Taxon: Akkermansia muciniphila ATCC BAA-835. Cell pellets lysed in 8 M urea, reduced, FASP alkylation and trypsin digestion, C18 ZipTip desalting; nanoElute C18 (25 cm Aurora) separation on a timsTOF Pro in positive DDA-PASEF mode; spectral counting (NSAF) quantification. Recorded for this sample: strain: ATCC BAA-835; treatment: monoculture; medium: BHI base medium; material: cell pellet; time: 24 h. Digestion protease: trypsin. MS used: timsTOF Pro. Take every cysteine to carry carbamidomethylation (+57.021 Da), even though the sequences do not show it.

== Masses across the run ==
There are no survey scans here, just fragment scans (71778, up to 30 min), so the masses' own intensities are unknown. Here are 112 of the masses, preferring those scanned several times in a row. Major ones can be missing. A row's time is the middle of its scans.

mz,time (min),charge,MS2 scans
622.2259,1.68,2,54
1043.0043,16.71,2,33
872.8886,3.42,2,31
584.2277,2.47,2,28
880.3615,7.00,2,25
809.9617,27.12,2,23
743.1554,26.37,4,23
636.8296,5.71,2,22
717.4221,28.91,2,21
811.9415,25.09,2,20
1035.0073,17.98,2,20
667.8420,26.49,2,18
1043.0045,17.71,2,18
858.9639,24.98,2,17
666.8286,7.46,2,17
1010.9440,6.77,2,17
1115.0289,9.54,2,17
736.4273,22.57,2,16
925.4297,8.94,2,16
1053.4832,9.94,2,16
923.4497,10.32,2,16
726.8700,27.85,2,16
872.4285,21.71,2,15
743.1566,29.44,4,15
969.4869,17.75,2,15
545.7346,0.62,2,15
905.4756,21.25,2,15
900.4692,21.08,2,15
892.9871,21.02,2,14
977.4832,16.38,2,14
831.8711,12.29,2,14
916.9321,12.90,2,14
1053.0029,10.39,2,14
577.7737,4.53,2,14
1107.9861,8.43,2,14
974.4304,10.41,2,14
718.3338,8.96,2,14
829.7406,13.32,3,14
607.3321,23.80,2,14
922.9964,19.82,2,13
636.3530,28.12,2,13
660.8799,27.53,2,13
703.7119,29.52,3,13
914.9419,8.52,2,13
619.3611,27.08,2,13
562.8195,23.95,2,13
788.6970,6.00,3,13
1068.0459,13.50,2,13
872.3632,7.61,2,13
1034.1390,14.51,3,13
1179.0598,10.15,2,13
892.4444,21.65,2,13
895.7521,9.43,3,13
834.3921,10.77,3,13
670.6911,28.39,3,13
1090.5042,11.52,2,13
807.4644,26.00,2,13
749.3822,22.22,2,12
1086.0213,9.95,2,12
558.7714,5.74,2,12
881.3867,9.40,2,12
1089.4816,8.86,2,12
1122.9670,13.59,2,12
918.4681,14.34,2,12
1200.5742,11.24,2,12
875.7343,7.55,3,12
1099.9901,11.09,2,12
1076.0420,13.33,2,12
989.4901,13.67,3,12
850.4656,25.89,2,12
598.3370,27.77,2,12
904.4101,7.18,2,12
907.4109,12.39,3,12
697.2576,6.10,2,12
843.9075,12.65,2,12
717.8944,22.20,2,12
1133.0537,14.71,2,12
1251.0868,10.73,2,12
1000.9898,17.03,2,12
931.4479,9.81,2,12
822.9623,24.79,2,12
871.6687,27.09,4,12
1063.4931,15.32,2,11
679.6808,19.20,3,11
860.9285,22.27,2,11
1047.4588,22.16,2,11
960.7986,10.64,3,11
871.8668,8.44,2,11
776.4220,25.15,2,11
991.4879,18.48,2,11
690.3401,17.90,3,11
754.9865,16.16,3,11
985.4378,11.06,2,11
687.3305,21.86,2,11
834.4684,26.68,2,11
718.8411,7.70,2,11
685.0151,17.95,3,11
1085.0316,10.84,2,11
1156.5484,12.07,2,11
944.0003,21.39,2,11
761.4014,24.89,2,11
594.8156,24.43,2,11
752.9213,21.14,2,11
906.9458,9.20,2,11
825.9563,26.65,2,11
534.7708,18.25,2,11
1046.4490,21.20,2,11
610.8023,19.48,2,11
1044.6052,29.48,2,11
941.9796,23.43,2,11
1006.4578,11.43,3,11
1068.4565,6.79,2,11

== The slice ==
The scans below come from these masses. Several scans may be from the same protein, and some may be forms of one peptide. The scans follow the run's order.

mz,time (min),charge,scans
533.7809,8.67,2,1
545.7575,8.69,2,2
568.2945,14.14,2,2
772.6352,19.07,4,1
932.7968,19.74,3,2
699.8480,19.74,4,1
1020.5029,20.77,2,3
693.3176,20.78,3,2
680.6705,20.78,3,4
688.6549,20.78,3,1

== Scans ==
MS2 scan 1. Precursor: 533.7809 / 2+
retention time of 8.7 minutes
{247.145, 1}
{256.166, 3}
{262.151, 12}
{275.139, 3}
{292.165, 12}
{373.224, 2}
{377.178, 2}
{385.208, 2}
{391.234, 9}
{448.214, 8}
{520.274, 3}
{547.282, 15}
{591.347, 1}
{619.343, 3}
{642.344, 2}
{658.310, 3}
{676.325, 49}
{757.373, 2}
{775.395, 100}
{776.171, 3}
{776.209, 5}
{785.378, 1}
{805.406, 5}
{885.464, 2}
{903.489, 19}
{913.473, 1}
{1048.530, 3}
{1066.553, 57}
Match: YKVEVADSR (prob. 0.99)
Annotation: y2 = 262.151, y3 = 377.178, y4 = 448.214, y5 = 547.282, y6 = 676.325, y7 = 775.395, y8 = 903.489, b2 = 292.165, b3 = 391.234, b4 = 520.274, b5 = 619.343, b7 = 805.406, y6-H2O = 658.310, b2-NH3 = 275.139, b3-H2O = 373.224, a5 = 591.347, parent = 1066.553

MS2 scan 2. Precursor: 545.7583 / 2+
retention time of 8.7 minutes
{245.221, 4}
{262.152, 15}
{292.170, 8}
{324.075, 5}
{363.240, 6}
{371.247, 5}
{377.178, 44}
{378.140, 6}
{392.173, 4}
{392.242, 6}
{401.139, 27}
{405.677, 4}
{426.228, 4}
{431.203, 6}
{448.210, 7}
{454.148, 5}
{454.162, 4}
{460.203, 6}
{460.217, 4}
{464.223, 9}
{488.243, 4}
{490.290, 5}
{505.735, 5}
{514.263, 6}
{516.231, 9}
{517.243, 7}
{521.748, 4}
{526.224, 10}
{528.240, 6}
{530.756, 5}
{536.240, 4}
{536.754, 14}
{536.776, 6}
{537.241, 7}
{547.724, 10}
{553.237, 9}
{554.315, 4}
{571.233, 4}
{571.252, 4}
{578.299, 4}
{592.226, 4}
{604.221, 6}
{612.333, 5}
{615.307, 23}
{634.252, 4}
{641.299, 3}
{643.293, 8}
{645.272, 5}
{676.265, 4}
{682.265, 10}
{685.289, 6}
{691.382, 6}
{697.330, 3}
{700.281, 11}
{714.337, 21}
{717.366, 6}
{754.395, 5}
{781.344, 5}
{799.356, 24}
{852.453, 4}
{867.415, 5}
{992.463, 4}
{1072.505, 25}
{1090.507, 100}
Match: no reliable match

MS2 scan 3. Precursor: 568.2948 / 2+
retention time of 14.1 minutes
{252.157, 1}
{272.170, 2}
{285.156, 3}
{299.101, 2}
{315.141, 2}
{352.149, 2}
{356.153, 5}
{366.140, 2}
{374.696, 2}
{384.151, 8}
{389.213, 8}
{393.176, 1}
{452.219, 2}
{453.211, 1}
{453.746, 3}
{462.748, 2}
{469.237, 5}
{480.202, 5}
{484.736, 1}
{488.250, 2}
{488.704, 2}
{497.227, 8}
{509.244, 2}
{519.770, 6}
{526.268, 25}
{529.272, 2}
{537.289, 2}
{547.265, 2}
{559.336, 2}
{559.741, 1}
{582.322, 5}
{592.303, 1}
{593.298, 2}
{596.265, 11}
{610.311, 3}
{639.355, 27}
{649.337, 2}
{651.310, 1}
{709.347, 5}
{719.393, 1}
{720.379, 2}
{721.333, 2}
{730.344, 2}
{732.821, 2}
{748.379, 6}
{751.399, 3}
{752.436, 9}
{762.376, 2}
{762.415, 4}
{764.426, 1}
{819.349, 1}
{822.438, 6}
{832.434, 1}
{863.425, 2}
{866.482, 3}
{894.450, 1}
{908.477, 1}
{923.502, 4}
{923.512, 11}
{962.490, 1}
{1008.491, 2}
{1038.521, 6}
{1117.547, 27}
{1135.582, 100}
Match: PDGNILHVDR (prob. 0.99)
Annotation: y3 = 389.213, y4 = 526.268, y5 = 639.355, y6 = 752.436, y7 = 866.482, y8 = 923.502, y9 = 1038.521, y9 2+ = 519.770, b4 = 384.151, b5 = 497.227, b6 = 610.311, y4-NH3 = 509.244, y8-NH3 2+ = 453.746, b4-H2O = 366.140, b5-NH3 = 480.202, b6-H2O = 592.303, b6-NH3 = 593.298, b7-NH3 = 730.344, a4 = 356.153, a5 = 469.237, a6 = 582.322, parent = 1135.582, GNI internal = 285.156

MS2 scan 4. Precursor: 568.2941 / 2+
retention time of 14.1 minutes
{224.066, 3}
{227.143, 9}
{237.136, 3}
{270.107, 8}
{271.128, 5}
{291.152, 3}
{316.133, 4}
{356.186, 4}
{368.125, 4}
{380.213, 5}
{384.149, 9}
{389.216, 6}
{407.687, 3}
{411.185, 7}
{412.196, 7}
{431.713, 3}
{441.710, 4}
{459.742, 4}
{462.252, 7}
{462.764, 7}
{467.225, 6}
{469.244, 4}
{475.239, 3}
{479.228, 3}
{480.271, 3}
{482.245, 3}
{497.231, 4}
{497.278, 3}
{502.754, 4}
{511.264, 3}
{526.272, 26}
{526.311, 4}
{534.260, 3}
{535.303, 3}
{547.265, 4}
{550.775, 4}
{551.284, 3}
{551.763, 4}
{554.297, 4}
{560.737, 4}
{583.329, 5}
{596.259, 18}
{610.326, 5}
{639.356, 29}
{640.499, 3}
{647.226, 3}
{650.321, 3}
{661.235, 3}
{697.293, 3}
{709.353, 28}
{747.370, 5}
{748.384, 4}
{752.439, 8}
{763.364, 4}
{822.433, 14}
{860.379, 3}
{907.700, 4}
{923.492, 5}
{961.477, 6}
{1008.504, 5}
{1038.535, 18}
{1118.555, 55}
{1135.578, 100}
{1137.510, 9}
Same precursor as scan 3 and at about the same time. Recurring here: scan 3's b5, b6, y3, y4, y5, y6, y8 and y9.
Match: PDGNILHVDR (prob. 0.99)
Annotation: y3 = 389.216, y4 = 526.272, y5 = 639.356, y6 = 752.439, y8 = 923.492, y8 2+ = 462.252, y9 = 1038.535, b3 = 270.107, b4 = 384.149, b5 = 497.231, b6 = 610.326, b7 = 747.370, b9 = 961.477, y9-NH3 2+ = 511.264, b5-H2O = 479.228, parent = 1135.578

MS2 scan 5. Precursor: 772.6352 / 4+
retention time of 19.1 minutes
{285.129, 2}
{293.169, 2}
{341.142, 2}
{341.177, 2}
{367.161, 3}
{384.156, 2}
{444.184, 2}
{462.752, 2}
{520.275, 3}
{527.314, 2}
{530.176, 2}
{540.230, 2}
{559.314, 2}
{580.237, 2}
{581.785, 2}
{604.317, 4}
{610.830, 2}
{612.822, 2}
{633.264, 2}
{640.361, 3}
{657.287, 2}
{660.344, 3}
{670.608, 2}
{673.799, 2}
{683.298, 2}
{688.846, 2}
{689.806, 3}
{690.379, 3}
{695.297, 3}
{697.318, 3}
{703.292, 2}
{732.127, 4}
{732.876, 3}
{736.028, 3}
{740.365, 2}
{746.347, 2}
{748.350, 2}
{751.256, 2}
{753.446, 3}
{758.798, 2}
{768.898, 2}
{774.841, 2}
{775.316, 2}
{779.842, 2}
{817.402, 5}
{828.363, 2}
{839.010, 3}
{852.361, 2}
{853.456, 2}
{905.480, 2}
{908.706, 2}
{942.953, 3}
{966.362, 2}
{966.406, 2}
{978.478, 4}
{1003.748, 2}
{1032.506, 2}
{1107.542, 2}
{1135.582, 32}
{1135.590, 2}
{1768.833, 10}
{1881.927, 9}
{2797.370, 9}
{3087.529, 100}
Match: YKVEVADSRDDYDVLIAPDGNILHVDR (prob. 0.60)
Annotation: y10 = 1135.582, y16 2+ = 905.480, b4 = 520.275, b6 = 690.379, b15 = 1768.833, b16 = 1881.927, parent = 3087.529, APDG internal = 341.142

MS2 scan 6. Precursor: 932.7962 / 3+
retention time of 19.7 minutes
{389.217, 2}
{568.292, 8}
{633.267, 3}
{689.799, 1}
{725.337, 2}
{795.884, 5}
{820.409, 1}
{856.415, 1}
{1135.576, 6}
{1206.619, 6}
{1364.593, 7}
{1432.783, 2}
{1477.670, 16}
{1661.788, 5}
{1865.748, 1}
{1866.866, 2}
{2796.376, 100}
Match: VEVADSRDDYDVLIAPDGNILHVDR (prob. 0.90)
Annotation: y3 = 389.217, y10 = 1135.576, y10 2+ = 568.292, y11 = 1206.619, y13 = 1432.783, b11 2+ = 633.267, b12 = 1364.593, b13 = 1477.670, b14 2+ = 795.884, b15 = 1661.788, parent = 2796.376

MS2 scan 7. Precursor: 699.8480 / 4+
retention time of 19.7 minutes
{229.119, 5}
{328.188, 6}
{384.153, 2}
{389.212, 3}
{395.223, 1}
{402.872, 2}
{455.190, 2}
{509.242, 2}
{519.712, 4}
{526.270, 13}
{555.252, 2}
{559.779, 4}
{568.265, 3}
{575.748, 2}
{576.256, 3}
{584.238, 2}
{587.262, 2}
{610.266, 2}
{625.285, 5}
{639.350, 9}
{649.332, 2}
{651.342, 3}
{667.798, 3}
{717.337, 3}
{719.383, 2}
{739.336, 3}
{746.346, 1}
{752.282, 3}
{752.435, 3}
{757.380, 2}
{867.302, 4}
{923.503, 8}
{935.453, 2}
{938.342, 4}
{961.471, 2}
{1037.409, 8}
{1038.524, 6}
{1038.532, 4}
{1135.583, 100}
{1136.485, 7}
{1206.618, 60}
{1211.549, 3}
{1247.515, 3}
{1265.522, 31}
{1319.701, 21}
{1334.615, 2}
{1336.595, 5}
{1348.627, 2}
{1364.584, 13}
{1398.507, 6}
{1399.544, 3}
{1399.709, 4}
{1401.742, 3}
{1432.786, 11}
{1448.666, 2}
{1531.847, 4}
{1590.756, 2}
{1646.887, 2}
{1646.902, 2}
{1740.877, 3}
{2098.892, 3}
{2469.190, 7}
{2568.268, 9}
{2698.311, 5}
Same neutral mass as scan 6, in a different charge state and at about the same time. Shared peaks include scan 6's b12, y3, y10, y11 and y13.
Match: VEVADSRDDYDVLIAPDGNILHVDR (prob. 0.99)
Annotation: y3 = 389.212, y4 = 526.270, y5 = 639.350, y6 = 752.435, y8 = 923.503, y9 = 1038.532, y10 = 1135.583, y11 = 1206.618, y11 3+ = 402.872, y12 = 1319.701, y13 = 1432.786, y14 = 1531.847, y15 = 1646.887, y22 = 2469.190, y23 = 2568.268, b2 = 229.119, b3 = 328.188, b7 = 757.380, b10 2+ = 575.748, b11 = 1265.522, b12 = 1364.584, b13 2+ = 739.336, b14 = 1590.756, y4-NH3 = 509.242, y10-NH3 2+ = 559.779, y12-H2O 2+ = 651.342, b11-H2O = 1247.515, a12 = 1336.595, PDGN internal = 384.153

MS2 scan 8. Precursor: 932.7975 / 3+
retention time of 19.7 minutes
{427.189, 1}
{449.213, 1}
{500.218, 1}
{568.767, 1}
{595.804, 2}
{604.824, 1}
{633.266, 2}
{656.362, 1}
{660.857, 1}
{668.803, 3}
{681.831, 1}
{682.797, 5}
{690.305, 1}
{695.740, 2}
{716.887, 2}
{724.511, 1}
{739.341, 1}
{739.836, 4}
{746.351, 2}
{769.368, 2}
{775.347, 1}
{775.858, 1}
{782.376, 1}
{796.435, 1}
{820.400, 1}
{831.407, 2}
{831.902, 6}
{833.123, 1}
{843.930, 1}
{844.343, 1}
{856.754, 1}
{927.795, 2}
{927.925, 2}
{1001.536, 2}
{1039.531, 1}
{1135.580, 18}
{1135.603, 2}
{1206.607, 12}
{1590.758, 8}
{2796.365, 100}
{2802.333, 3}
The same precursor as scan 6 and at about the same time. Shared peaks include scan 6's b11 2+, y10 and y11.
Match: VEVADSRDDYDVLIAPDGNILHVDR (prob. 0.60)
Annotation: y10 = 1135.580, y11 = 1206.607, y13 2+ = 716.887, y23 3+ = 856.754, b11 2+ = 633.266, b12 2+ = 682.797, b13 2+ = 739.341, b14 = 1590.758, b15 2+ = 831.407, parent = 2796.365

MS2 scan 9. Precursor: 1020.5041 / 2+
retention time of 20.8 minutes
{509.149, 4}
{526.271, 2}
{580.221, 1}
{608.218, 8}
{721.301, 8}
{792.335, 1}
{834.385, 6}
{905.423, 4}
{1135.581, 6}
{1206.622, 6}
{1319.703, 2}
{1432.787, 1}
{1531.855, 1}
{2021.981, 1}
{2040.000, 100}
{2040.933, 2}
Against scan 7, this peptide measures about 756.37 Da lighter. The peaks in common include that scan's y4, y10, y11, y12, y13 and y14. Moved by the same mass: that scan's b11 to 509.149 (b4 here), b12 to 608.218 (b5 here), b14 to 834.385 (b7 here).
Match: DDYDVLIAPDGNILHVDR (prob. 0.90)
Annotation: y4 = 526.271, y10 = 1135.581, y11 = 1206.622, y12 = 1319.703, y13 = 1432.787, y14 = 1531.855, b4 = 509.149, b5 = 608.218, b6 = 721.301, b7 = 834.385, b8 = 905.423, a5 = 580.221, parent = 2040.000

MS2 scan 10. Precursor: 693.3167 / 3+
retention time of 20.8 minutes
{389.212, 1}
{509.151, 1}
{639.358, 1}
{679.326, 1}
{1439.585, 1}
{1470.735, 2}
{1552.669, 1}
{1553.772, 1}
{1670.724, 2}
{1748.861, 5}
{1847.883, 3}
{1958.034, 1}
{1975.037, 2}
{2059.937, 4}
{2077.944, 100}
Match: DDYDVLIAPDGNILHVDR and a calcium ion in place of two protons (+37.947 Da), position not fixed by the fragments (prob. 0.40)
Annotation: y3 = 389.212, y5 = 639.358, y12 2+ = 679.326, y13 = 1470.735, y16 = 1847.883, b4 = 509.151, b13 = 1439.585, b14 = 1552.669, parent = 2077.944

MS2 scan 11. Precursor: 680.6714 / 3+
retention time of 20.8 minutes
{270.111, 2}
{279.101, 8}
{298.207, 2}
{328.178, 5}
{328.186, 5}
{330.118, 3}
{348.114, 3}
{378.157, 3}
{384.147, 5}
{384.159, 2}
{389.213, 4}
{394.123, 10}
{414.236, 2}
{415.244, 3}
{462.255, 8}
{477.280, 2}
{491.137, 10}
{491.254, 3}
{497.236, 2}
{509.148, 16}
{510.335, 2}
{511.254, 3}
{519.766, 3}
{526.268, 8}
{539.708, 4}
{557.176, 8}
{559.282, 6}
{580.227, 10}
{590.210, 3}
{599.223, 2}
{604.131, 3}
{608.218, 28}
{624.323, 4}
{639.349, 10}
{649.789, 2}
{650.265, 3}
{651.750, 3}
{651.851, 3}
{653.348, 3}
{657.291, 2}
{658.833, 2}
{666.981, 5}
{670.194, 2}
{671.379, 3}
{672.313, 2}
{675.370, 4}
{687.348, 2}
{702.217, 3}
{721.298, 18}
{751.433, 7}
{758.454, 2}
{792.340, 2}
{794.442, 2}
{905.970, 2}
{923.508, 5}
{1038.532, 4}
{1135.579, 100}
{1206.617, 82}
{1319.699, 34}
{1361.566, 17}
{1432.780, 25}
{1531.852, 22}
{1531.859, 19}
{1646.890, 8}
The same neutral mass as scan 9, at another charge and at about the same time. Recurring here: that scan's b5, b6, y4, y10, y11, y12, y13 and y14.
Match: DDYDVLIAPDGNILHVDR (prob. 0.99)
Annotation: y3 = 389.213, y4 = 526.268, y5 = 639.349, y8 = 923.508, y8 2+ = 462.255, y9 = 1038.532, y9 2+ = 519.766, y10 = 1135.579, y11 = 1206.617, y12 = 1319.699, y13 = 1432.780, y14 = 1531.859, y15 = 1646.890, b3 = 394.123, b4 = 509.148, b5 = 608.218, b6 = 721.298, y9-NH3 2+ = 511.254, y10-H2O 2+ = 559.282, y12-NH3 2+ = 651.851, b4-H2O = 491.137, b5-H2O = 590.210, DVL internal = 328.186, PDGN internal = 384.147, PDGNI internal = 497.236

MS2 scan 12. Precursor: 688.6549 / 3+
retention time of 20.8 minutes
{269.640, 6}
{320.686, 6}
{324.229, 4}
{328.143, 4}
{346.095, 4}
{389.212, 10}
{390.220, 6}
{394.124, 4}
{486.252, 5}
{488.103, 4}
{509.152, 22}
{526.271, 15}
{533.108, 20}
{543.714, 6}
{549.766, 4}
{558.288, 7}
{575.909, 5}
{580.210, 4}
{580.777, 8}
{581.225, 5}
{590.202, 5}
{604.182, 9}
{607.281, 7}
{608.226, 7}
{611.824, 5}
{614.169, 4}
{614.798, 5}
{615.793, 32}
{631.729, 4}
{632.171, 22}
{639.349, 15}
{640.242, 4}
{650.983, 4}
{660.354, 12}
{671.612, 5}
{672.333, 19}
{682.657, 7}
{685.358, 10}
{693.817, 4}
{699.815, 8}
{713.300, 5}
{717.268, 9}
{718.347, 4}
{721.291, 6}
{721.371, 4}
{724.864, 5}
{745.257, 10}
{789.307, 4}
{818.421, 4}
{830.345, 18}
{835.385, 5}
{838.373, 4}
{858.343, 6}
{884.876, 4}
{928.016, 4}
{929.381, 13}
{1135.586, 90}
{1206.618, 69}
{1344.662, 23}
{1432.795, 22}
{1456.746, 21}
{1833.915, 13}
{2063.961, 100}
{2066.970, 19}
Compared with scan 9, the neutral mass is about 23.95 Da heavier. The peaks in common include that scan's y4, y10, y11 and y13. Shifted by that mass: that scan's b4 to 533.108, b5 to 632.171, b6 to 745.257, b7 to 858.343, b8 to 929.381.
Match: DDYDVLIAPDGNILHVDR with an aluminium ion in place of three protons (+23.958 Da) (unlocalised) (prob. 0.90)
Annotation: y3 = 389.212, y4 = 526.271, y5 = 639.349, y10 = 1135.586, y11 = 1206.618, y12 2+ = 660.354, y13 = 1432.795, y16 = 1833.915, b3 = 394.124, b4 = 533.108, b5 = 632.171, b6 = 745.257, b7 = 858.343, b8 = 929.381, b15 2+ = 838.373, b5-H2O = 614.169, a5 = 604.182, a6 = 717.268, a7 = 830.345, parent-H2O 3+ = 682.657, parent = 2063.961

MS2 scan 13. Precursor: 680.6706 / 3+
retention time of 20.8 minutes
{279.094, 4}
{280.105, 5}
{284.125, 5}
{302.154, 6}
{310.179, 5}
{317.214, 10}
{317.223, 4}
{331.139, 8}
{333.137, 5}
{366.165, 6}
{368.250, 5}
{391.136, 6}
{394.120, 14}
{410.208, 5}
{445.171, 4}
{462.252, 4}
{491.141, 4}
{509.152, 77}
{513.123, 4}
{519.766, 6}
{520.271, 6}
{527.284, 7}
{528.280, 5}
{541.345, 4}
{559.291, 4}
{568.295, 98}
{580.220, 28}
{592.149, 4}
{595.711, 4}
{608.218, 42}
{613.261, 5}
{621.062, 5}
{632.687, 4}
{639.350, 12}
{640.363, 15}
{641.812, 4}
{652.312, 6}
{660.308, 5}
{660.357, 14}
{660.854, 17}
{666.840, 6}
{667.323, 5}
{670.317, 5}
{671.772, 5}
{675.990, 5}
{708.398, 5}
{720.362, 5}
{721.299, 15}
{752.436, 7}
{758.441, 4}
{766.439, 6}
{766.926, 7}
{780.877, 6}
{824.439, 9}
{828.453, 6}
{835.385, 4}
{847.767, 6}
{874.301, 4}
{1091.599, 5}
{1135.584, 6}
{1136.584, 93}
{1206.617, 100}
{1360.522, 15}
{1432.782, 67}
Same precursor as scan 11 and at about the same time. Shared peaks include that scan's b5, b6, y5, y8 2+, y9 2+, y10, y11 and y13.
Match: DDYDVLIAPDGNILHVDR (prob. 0.99)
Annotation: y5 = 639.350, y6 = 752.436, y8 2+ = 462.252, y9 2+ = 519.766, y10 = 1135.584, y10 2+ = 568.295, y11 = 1206.617, y12 2+ = 660.357, y13 = 1432.782, y14 2+ = 766.439, b3 = 394.120, b4 = 509.152, b5 = 608.218, b6 = 721.299, y10-H2O 2+ = 559.291, y13-NH3 2+ = 708.398, b4-H2O = 491.141, a5 = 580.220, DY internal = 279.094, APD internal = 284.125, y9 2+ iso1 = 520.271, y12 2+ iso1 = 660.854

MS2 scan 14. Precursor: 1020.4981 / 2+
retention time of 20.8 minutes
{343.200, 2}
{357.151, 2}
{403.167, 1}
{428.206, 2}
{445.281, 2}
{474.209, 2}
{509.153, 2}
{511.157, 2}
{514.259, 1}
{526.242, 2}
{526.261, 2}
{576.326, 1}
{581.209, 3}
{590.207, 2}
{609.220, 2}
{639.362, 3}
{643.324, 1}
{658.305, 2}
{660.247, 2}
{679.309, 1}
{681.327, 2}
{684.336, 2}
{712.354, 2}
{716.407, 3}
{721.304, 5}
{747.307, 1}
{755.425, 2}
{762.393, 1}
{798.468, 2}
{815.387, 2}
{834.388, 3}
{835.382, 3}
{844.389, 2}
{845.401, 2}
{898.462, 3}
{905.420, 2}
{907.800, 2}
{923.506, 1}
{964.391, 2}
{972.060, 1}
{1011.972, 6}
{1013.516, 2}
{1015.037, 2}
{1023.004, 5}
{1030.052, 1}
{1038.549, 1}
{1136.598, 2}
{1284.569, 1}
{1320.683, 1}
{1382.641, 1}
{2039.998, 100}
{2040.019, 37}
Same neutral mass as scan 13, at another charge and at about the same time. Recurring here: that scan's b4, b6 and y5.
Match: DDYDVLIAPDGNILHVDR (prob. 0.90)
Annotation: y5 = 639.362, y8 = 923.506, b4 = 509.153, b6 = 721.304, b7 = 834.388, b8 = 905.420, b5-H2O = 590.207, parent = 2039.998

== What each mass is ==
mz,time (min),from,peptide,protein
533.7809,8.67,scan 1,YKVEVADSR,Uncharacterized protein (B2UKV9)
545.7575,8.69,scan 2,no label,-
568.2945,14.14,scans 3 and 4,PDGNILHVDR,Uncharacterized protein (B2UKV9)
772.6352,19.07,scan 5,YKVEVADSRDDYDVLIAPDGNILHVDR (uncertain),"Uncharacterized protein (B2UKV9), if the peptide is right"
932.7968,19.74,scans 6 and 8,VEVADSRDDYDVLIAPDGNILHVDR,Uncharacterized protein (B2UKV9)
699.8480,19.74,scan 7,VEVADSRDDYDVLIAPDGNILHVDR,Uncharacterized protein (B2UKV9)
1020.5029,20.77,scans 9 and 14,DDYDVLIAPDGNILHVDR,Uncharacterized protein (B2UKV9)
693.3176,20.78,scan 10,"DDYDVLIAPDGNILHVDR, carrying a calcium ion in place of two protons (+37.947 Da) at an undetermined site (only a guess)","Uncharacterized protein (B2UKV9), if the peptide is right"
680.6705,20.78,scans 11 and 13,DDYDVLIAPDGNILHVDR,Uncharacterized protein (B2UKV9)
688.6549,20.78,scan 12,"DDYDVLIAPDGNILHVDR plus an aluminium ion in place of three protons (+23.958 Da), site not determined",Uncharacterized protein (B2UKV9)

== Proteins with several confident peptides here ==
- Scans 1, 3, 4, 6, 7, 9, 11, 12, 13 and 14: 4 peptides of Uncharacterized protein (Amuc_1409, B2UKV9). These scans cover residues 124-150 of its 150 residues. Scans 5, 8 and 10 may belong here too.